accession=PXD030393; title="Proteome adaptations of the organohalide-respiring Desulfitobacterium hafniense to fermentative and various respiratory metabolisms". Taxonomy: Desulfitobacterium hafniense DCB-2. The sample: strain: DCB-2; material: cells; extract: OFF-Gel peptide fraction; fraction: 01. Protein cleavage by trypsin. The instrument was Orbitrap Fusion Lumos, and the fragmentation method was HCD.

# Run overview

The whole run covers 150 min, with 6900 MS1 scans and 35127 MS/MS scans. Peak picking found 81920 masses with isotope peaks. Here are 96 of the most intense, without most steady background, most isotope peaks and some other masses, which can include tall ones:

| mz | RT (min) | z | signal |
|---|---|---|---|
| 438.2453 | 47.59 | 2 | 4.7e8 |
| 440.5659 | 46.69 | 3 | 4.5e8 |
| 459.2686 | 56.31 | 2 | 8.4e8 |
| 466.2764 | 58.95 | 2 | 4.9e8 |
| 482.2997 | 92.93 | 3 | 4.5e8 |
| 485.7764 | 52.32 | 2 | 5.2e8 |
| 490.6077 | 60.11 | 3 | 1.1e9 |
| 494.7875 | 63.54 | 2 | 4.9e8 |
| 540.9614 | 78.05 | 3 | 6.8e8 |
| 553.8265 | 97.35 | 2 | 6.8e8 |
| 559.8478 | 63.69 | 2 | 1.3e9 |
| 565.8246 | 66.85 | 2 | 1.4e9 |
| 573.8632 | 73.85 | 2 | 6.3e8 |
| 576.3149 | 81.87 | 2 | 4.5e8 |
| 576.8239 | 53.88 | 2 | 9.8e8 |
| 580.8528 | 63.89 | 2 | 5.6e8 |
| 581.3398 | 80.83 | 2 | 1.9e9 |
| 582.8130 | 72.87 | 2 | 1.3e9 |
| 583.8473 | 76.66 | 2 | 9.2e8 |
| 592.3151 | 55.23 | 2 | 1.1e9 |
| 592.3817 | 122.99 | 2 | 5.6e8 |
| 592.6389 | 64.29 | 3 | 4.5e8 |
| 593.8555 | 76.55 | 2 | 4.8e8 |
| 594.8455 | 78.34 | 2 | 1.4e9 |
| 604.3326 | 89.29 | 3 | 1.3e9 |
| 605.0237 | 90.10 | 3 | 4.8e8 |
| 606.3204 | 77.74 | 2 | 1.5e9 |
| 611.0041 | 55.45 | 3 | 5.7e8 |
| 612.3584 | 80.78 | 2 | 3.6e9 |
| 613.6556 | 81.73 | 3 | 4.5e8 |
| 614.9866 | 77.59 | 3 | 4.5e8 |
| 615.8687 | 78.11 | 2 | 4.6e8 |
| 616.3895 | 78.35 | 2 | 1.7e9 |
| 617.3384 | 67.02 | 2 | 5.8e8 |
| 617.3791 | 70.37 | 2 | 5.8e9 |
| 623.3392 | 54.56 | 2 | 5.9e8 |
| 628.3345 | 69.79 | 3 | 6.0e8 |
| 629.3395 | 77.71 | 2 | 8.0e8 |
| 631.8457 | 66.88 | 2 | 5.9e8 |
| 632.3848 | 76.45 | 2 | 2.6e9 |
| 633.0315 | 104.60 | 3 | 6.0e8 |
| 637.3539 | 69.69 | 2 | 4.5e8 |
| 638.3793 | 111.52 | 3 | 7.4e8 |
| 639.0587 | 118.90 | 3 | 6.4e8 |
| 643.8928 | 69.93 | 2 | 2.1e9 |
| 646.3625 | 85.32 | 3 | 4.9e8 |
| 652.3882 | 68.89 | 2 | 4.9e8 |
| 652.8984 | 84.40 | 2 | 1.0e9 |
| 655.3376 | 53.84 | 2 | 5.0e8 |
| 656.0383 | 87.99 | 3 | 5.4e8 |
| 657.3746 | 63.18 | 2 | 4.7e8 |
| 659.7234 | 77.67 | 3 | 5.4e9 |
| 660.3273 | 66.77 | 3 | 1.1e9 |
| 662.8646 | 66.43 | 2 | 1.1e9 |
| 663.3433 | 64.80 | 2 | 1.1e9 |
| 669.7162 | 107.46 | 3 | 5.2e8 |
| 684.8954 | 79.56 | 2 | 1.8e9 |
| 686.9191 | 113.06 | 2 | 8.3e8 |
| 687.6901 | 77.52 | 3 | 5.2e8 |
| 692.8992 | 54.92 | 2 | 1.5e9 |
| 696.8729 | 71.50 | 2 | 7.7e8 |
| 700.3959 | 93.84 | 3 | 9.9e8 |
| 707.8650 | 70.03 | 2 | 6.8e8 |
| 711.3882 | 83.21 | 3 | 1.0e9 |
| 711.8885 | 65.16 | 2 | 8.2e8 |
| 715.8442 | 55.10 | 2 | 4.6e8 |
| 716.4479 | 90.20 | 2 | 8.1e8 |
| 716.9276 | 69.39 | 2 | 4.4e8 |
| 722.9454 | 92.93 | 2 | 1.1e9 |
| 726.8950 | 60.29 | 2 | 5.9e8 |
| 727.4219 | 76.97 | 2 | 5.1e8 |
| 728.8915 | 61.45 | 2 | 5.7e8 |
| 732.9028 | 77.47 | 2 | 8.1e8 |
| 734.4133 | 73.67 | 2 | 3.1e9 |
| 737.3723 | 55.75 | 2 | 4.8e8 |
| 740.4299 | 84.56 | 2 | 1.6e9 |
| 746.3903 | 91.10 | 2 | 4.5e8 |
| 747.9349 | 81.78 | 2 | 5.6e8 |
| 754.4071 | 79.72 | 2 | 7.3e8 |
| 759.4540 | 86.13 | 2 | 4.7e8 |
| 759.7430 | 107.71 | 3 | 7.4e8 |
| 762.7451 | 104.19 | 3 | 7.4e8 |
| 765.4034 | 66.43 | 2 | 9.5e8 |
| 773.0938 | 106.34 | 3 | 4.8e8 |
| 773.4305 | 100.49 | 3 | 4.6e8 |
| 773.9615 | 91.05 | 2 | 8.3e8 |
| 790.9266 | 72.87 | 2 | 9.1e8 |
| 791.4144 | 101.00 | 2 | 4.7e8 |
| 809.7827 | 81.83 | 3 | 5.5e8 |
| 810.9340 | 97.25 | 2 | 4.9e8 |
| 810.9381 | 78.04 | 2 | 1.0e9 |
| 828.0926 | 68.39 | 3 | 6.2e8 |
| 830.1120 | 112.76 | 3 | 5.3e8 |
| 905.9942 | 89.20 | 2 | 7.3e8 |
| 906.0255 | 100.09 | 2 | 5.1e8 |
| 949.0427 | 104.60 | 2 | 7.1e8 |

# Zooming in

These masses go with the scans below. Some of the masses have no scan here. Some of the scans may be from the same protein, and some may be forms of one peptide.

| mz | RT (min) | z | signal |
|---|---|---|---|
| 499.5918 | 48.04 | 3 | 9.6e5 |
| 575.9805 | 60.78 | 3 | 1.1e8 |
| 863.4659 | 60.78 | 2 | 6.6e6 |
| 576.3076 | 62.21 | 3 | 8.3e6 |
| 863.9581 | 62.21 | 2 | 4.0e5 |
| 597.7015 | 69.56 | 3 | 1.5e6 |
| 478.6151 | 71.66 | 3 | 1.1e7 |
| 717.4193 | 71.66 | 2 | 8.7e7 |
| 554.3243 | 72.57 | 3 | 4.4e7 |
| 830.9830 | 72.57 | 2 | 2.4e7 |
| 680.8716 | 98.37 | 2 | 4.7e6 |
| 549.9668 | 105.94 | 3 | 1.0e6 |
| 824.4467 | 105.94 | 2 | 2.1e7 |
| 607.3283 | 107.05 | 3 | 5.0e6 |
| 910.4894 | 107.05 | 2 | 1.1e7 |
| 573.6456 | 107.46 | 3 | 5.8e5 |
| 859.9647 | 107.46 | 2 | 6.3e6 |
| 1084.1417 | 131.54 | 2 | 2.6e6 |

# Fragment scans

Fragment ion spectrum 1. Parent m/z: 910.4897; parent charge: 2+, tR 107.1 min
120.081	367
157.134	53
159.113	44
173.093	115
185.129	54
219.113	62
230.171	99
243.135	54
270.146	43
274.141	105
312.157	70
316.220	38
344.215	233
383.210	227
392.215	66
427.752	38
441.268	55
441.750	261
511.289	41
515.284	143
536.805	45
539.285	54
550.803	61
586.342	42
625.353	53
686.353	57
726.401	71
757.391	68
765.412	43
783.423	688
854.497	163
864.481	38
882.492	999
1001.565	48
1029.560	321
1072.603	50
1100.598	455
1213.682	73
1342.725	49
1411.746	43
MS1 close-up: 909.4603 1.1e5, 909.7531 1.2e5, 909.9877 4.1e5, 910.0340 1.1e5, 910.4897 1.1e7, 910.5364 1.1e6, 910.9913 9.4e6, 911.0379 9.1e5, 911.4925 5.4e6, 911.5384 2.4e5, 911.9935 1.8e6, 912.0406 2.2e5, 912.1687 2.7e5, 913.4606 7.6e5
Call: [+229.1629]-NPPSTGVFALESVTAT (prob. 0.99)
Peaks accounted for:
120.08 imm F
157.13 internal-AL-CO
173.09 y2-H2O
185.13 internal-AL
219.11 internal-FA
230.17 tag ion
243.14 internal-LE
274.14 y3-H2O
316.22 a1
344.22 b1
441.27 b2
539.29 internal-PPSTGV
625.35 b4
726.40 b5
765.41 b6-H2O
783.42 b6
854.50 a7
864.48 b7-H2O
882.49 b7
1001.57 a8
1029.56 b8
1072.60 a9
1100.60 b9
1213.68 b10
1342.73 b11
1411.75 b12-H2O

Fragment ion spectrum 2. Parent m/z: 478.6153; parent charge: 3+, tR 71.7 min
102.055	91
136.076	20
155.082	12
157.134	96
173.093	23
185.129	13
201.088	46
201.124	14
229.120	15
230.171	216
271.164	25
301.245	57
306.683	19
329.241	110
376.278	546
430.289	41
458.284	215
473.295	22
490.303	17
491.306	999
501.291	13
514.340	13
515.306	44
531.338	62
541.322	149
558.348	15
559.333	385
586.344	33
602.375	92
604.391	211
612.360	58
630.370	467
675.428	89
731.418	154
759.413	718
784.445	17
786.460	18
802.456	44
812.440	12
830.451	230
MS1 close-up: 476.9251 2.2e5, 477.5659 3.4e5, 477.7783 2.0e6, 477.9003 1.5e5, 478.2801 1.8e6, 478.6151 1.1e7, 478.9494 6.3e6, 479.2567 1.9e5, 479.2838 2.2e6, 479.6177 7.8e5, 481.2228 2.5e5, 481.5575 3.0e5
Call: [+229.1629]-VETAEAIN[+0.9840]K[+229.1629] (prob. 0.99)
Peaks accounted for:
102.06 imm E
155.08 internal-TA-H2O
157.13 internal-AI-CO
173.09 internal-TA
185.13 internal-AI
201.09 internal-AE
201.12 internal-IN[+0.9840]-CO
229.12 internal-IN[+0.9840]
230.17 tag ion
301.25 a1
329.24 b1
376.28 y1
430.29 a2
458.28 b2
473.30 y2-H2O
491.31 y2
531.34 a3
541.32 b3-H2O
559.33 b3
602.38 a4
604.39 y3
612.36 b4-H2O
630.37 b4
675.43 y4
731.42 a5
759.41 b5
786.46 y5-H2O
802.46 a6
812.44 b6-H2O
830.45 b6

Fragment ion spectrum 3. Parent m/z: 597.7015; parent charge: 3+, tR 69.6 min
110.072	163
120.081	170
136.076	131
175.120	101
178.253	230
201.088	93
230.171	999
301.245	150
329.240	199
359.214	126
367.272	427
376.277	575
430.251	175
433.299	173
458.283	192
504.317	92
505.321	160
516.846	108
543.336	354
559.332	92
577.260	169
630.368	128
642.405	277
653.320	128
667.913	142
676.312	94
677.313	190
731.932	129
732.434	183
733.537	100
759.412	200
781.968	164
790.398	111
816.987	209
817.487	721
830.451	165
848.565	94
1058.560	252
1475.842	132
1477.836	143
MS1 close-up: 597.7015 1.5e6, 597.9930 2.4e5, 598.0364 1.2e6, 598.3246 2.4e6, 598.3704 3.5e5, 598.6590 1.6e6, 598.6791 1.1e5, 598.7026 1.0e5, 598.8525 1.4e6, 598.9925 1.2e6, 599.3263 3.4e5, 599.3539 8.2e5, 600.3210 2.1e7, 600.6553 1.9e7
Compared with scan 2, this peptide measures about 357.26 Da heavier. Recurring here: scan 2's b1, b2, b3, b4, b5, b6 and y1. Shifted by that mass: scan 2's y2 to 848.57 (y3 here).
Call: [+229.1629]-VETAEAIN[+0.9840]K[+229.1629]K[+229.1629] (prob. 0.99)
Peaks accounted for:
230.17 tag ion
301.25 a1
329.24 b1
367.27 y2 2+
376.28 y1
458.28 b2
516.85 y5 2+
559.33 b3
630.37 b4
731.93 y9 2+
732.43 y9 2+ isotope
733.54 y2
759.41 b5
830.45 b6
848.57 y3
1058.56 b8

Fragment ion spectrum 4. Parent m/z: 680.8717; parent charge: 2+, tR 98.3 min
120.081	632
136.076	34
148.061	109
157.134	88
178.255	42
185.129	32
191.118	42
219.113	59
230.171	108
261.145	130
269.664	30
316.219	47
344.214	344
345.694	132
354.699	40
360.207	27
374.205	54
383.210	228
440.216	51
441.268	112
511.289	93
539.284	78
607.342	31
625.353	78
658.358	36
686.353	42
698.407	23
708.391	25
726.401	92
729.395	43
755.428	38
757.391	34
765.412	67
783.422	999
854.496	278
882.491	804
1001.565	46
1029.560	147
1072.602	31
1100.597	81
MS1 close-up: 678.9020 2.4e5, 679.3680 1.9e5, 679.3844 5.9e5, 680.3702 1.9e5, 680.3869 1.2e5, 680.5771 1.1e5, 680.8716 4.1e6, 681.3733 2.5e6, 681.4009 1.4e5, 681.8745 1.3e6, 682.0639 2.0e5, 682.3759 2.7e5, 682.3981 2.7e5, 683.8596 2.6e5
Against scan 1, the neutral mass is about 459.24 Da lighter. Recurring here: that scan's b1, b2, b4, b5, b6, b7, b8 and b9.
Call: [+229.1629]-NPPSTGVFALE (prob. 0.99)
Peaks accounted for:
120.08 imm F
148.06 y1
157.13 internal-AL-CO
185.13 internal-AL
191.12 internal-FA-CO
219.11 internal-FA
230.17 tag ion
261.15 y2
316.22 a1
344.21 b1
440.22 internal-PPSTG
441.27 b2
539.28 internal-PPSTGV
607.34 b4-H2O
625.35 b4
698.41 a5
708.39 b5-H2O
726.40 b5
755.43 a6
765.41 b6-H2O
783.42 b6
854.50 a7
882.49 b7
1001.57 a8
1029.56 b8
1072.60 a9
1100.60 b9

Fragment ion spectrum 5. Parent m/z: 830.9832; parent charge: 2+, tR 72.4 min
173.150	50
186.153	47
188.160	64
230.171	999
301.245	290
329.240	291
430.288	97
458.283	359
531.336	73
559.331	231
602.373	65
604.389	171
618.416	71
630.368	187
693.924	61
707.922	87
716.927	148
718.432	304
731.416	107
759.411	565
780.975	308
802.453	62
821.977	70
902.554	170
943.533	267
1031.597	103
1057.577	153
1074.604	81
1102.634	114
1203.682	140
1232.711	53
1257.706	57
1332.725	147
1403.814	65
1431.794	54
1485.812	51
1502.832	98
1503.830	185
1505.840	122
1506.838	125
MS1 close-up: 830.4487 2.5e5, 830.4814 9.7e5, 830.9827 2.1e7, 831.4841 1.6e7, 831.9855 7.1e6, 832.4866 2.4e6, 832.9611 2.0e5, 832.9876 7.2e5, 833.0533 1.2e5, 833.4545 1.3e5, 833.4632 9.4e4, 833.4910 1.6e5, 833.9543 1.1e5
Against scan 3, the neutral mass is about 130.13 Da lighter. Recurring here: scan 3's b1, b2, b3, b4 and b5. Shifted by that mass: that scan's y3 to 718.43.
Call: [+229.1629]-VETAEAINK[+100.0160]K[+229.1629] (prob. 0.90)
Peaks accounted for:
230.17 tag ion
301.25 a1
329.24 b1
430.29 a2
458.28 b2
531.34 a3
559.33 b3
602.37 a4
604.39 y2
630.37 b4
718.43 y3
731.42 a5
759.41 b5
821.98 prec-H2O 2+
902.55 y5
943.53 b7
1031.60 y6
1057.58 b8
1102.63 y7
1203.68 y8
1332.73 y9

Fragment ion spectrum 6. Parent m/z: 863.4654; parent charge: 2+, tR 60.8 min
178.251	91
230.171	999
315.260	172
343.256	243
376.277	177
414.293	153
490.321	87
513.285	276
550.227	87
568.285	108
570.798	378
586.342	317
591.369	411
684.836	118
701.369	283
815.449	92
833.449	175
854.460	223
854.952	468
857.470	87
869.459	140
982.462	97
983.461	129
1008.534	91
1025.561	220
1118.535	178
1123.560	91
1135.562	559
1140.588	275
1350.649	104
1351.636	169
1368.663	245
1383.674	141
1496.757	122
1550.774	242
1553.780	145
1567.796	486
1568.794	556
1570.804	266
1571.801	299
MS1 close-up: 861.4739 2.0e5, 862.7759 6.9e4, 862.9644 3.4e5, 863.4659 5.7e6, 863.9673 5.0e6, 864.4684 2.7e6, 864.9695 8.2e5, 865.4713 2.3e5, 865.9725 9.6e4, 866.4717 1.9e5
Call: [+229.1629]-LAGDDRYDTNK[+229.1629] (prob. 0.99)
Peaks accounted for:
230.17 tag ion
315.26 a1
343.26 b1
376.28 y1
414.29 b2
490.32 y2
513.29 y6 2+
550.23 internal-DDRY
568.29 b8 2+
570.80 y7 2+
586.34 b4
591.37 y3
701.37 b5
854.46 prec-H2O 2+
854.95 prec-NH3 2+
857.47 b6
869.46 y5
1008.53 y6-NH3
1025.56 y6
1118.54 b8-NH3
1123.56 y7-NH3
1135.56 b8
1140.59 y7
1350.65 b10
1383.67 y10

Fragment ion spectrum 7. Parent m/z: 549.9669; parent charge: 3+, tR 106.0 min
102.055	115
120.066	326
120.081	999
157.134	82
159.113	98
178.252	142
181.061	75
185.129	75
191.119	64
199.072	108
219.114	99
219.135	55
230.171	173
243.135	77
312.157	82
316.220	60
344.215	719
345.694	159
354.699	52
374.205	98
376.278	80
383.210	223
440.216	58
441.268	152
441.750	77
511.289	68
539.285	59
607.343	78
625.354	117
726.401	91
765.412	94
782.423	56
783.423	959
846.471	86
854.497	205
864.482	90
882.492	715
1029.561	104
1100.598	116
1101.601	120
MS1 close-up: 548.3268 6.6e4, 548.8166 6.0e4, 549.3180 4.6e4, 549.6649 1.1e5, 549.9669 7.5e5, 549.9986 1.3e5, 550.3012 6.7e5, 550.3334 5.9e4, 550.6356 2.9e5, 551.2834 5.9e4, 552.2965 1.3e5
Compared with scan 1, the neutral mass is about 172.09 Da lighter. Recurring here: that scan's b1, b2, b4, b5, b6, b7, b8 and b9.
Call: [+229.1629]-NPPSTGVFALESVT (prob. 0.99)
Peaks accounted for:
102.06 y1-H2O
120.07 y1
120.08 imm F
157.13 internal-AL-CO
185.13 internal-AL
191.12 internal-FA-CO
219.11 internal-FA
219.14 y2
230.17 tag ion
243.14 internal-LE
316.22 a1
344.22 b1
440.22 internal-PPSTG
441.27 b2
539.29 internal-PPSTGV
607.34 b4-H2O
625.35 b4
726.40 b5
765.41 b6-H2O
783.42 b6
854.50 a7
864.48 b7-H2O
882.49 b7
1029.56 b8
1100.60 b9
1101.60 b9 isotope

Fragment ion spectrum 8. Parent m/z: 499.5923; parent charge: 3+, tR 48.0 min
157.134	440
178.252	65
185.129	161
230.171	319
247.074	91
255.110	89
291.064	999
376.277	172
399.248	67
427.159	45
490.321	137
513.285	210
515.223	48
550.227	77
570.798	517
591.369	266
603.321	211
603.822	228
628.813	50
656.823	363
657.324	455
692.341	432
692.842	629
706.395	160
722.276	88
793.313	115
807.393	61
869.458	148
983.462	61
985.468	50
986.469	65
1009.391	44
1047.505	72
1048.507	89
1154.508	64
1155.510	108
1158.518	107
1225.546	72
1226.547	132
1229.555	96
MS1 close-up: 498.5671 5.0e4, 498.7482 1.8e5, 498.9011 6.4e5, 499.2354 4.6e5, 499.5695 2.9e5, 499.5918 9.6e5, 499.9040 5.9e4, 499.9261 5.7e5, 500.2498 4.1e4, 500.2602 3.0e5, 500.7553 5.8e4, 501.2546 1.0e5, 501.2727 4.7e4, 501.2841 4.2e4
Against scan 6, the neutral mass is about 229.16 Da lighter. The peaks in common include that scan's y1, y2, y3, y5, y6 2+ and y7 2+. Moved by the same mass: scan 6's b2 to 185.13.
Call: LAGDDRYDTNK[+229.1629] (prob. 0.99)
Peaks accounted for:
157.13 a2
185.13 b2
230.17 tag ion
376.28 y1
490.32 y2
513.29 y6 2+
550.23 internal-DDRY
570.80 y7 2+
591.37 y3
656.82 y9 2+
657.32 y9 2+ isotope
692.34 y10 2+
692.84 y10 2+ isotope
706.40 y4
869.46 y5

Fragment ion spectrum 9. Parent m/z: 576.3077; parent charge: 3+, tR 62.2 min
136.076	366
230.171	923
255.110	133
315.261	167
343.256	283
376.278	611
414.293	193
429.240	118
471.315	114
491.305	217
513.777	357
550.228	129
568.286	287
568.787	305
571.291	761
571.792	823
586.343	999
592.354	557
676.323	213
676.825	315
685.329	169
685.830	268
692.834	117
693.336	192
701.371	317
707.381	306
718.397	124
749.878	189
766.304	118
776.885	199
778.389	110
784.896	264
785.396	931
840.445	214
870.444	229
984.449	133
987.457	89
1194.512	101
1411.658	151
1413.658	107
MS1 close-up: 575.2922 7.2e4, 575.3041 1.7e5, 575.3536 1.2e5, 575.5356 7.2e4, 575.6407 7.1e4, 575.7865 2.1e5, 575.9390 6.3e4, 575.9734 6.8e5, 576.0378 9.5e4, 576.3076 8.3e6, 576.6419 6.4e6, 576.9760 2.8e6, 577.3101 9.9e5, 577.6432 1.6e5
Against scan 6, this peptide measures about 0.99 Da heavier. Recurring here: that scan's b1, b2, b4, b5, b8 2+ and y1. Moved by the same mass, divided by the ion's charge: that scan's y2 to 491.31, y3 to 592.35, y5 to 870.44, y6 2+ to 513.78, y7 2+ to 571.29.
Call: [+229.1629]-LAGDDRYDTN[+0.9840]K[+229.1629] (prob. 0.99)
Peaks accounted for:
136.08 imm Y
230.17 tag ion
315.26 a1
343.26 b1
376.28 y1
414.29 b2
429.24 b6 2+
471.32 b3
491.31 y2
513.78 y6 2+
550.23 internal-DDRY
568.29 b8 2+
568.79 b8 2+ isotope
571.29 y7 2+
571.79 y7 2+ isotope
586.34 b4
592.35 y3
676.32 b10 2+
676.83 b10 2+ isotope
692.83 y10 2+
693.34 y10 2+ isotope
701.37 b5
707.38 y4
840.45 b6-NH3
870.44 y5

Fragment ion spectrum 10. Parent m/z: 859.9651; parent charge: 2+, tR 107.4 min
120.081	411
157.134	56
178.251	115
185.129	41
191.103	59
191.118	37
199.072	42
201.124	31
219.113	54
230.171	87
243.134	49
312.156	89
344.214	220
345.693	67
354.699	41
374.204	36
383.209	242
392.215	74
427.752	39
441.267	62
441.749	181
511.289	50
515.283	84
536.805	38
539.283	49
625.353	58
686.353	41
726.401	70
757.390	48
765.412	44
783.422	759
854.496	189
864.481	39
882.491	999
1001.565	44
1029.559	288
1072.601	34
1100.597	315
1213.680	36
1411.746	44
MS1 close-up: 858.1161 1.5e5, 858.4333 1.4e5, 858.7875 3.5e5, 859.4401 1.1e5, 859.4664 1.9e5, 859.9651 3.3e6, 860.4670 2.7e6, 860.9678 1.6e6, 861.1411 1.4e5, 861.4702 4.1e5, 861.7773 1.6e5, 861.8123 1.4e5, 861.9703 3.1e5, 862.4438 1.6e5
Relative to scan 7, this peptide measures about 71.04 Da heavier. The peaks in common include scan 7's b1, b2, b4, b5, b6, b7, b8 and b9. Moved by the same mass: scan 7's y1 to 191.10 (y2 here).
Call: [+229.1629]-NPPSTGVFALESVTA (prob. 0.99)
Peaks accounted for:
120.08 imm F
157.13 internal-AL-CO
185.13 internal-AL
191.10 y2
191.12 internal-FA-CO
201.12 internal-VT
219.11 internal-FA
230.17 tag ion
243.13 internal-LE
344.21 b1
441.27 b2
539.28 internal-PPSTGV
625.35 b4
726.40 b5
765.41 b6-H2O
783.42 b6
854.50 a7
864.48 b7-H2O
882.49 b7
1001.57 a8
1029.56 b8
1072.60 a9
1100.60 b9
1213.68 b10
1411.75 b12-H2O

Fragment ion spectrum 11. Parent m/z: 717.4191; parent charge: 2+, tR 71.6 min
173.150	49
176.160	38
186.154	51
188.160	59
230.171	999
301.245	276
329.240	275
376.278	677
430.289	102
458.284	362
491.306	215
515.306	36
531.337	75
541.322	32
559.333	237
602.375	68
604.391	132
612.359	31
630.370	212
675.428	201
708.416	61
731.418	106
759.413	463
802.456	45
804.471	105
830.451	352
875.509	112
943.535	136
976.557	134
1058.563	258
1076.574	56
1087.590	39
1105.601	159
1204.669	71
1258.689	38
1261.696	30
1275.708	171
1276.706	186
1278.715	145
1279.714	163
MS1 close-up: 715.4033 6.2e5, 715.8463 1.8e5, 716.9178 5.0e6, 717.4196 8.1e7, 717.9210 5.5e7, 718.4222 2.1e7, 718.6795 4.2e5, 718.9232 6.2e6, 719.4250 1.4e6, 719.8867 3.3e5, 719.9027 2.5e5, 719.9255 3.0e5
Same neutral mass as scan 2, in a different charge state and at about the same time. Recurring here: that scan's b3, b4, b5, b6, y1, y2, y3 and y4.
Call: [+229.1629]-VETAEAIN[+0.9840]K[+229.1629] (prob. 0.99)
Peaks accounted for:
230.17 tag ion
301.25 a1
329.24 b1
376.28 y1
430.29 a2
458.28 b2
491.31 y2
531.34 a3
541.32 b3-H2O
559.33 b3
602.38 a4
604.39 y3
612.36 b4-H2O
630.37 b4
675.43 y4
708.42 prec-H2O 2+
731.42 a5
759.41 b5
802.46 a6
804.47 y5
830.45 b6
875.51 y6
943.54 b7
976.56 y7
1058.56 b8
1087.59 y8-H2O
1105.60 y8

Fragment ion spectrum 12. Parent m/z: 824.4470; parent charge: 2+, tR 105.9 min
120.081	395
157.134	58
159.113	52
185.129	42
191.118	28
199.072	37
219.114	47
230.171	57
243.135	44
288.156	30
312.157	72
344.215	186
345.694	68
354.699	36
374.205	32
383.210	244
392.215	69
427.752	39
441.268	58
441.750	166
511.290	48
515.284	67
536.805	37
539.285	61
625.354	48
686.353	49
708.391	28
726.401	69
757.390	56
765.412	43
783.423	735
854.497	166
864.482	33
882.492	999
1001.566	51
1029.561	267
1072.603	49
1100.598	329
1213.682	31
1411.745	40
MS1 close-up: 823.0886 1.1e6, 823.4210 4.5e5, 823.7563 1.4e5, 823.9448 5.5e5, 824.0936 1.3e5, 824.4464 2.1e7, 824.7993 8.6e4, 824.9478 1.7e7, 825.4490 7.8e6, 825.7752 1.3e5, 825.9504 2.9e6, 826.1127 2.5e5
Same neutral mass as scan 7, in a different charge state and at about the same time. The peaks in common include that scan's b1, b2, b4, b5, b6, b7, b8 and b9.
Call: [+229.1629]-NPPSTGVFALESVT (prob. 0.99)
Peaks accounted for:
120.08 imm F
157.13 internal-AL-CO
185.13 internal-AL
191.12 internal-FA-CO
219.11 internal-FA
230.17 tag ion
243.14 internal-LE
288.16 y3-H2O
344.22 b1
441.27 b2
539.29 internal-PPSTGV
625.35 b4
708.39 b5-H2O
726.40 b5
765.41 b6-H2O
783.42 b6
854.50 a7
864.48 b7-H2O
882.49 b7
1001.57 a8
1029.56 b8
1072.60 a9
1100.60 b9
1213.68 b10
1411.75 b12-H2O

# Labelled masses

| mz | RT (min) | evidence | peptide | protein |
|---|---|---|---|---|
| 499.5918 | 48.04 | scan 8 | LAGDDRYDTNK[+229.1629] | Putative cell wall binding repeat 2-containing protein (B8FWI6) |
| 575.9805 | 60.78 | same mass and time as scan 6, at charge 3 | [+229.1629]-LAGDDRYDTNK[+229.1629] | Putative cell wall binding repeat 2-containing protein (B8FWI6) |
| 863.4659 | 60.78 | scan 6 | [+229.1629]-LAGDDRYDTNK[+229.1629] | Putative cell wall binding repeat 2-containing protein (B8FWI6) |
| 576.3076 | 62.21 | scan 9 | [+229.1629]-LAGDDRYDTN[+0.9840]K[+229.1629] | Putative cell wall binding repeat 2-containing protein (B8FWI6) |
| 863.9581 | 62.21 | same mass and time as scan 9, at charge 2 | [+229.1629]-LAGDDRYDTN[+0.9840]K[+229.1629] | Putative cell wall binding repeat 2-containing protein (B8FWI6) |
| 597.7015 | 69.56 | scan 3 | [+229.1629]-VETAEAIN[+0.9840]K[+229.1629]K[+229.1629] | Putative cell wall binding repeat 2-containing protein (B8FWI6) |
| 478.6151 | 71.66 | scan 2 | [+229.1629]-VETAEAIN[+0.9840]K[+229.1629] | Putative cell wall binding repeat 2-containing protein (B8FWI6) |
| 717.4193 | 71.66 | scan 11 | [+229.1629]-VETAEAIN[+0.9840]K[+229.1629] | Putative cell wall binding repeat 2-containing protein (B8FWI6) |
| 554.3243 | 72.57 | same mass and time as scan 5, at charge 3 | [+229.1629]-VETAEAINK[+100.0160]K[+229.1629] | Putative cell wall binding repeat 2-containing protein (B8FWI6) |
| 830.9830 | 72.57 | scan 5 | [+229.1629]-VETAEAINK[+100.0160]K[+229.1629] | Putative cell wall binding repeat 2-containing protein (B8FWI6) |
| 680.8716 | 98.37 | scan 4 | [+229.1629]-NPPSTGVFALE | Putative cell wall binding repeat 2-containing protein (B8FWI6) |
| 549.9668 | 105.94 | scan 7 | [+229.1629]-NPPSTGVFALESVT | Putative cell wall binding repeat 2-containing protein (B8FWI6) |
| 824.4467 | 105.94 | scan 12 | [+229.1629]-NPPSTGVFALESVT | Putative cell wall binding repeat 2-containing protein (B8FWI6) |
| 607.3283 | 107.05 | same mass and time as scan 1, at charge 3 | [+229.1629]-NPPSTGVFALESVTAT | Putative cell wall binding repeat 2-containing protein (B8FWI6) |
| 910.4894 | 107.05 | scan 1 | [+229.1629]-NPPSTGVFALESVTAT | Putative cell wall binding repeat 2-containing protein (B8FWI6) |
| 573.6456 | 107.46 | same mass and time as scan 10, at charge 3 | [+229.1629]-NPPSTGVFALESVTA | Putative cell wall binding repeat 2-containing protein (B8FWI6) |
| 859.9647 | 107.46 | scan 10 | [+229.1629]-NPPSTGVFALESVTA | Putative cell wall binding repeat 2-containing protein (B8FWI6) |
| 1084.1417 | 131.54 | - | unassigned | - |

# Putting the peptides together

- Scans 1, 2, 3, 4, 5, 6, 7, 8, 9, 10, 11 and 12: 7 peptides of Putative cell wall binding repeat 2-containing protein (Dhaf_4483, B8FWI6). These scans cover residues 139-148, 214-224 and 303-318 of its 1135 residues.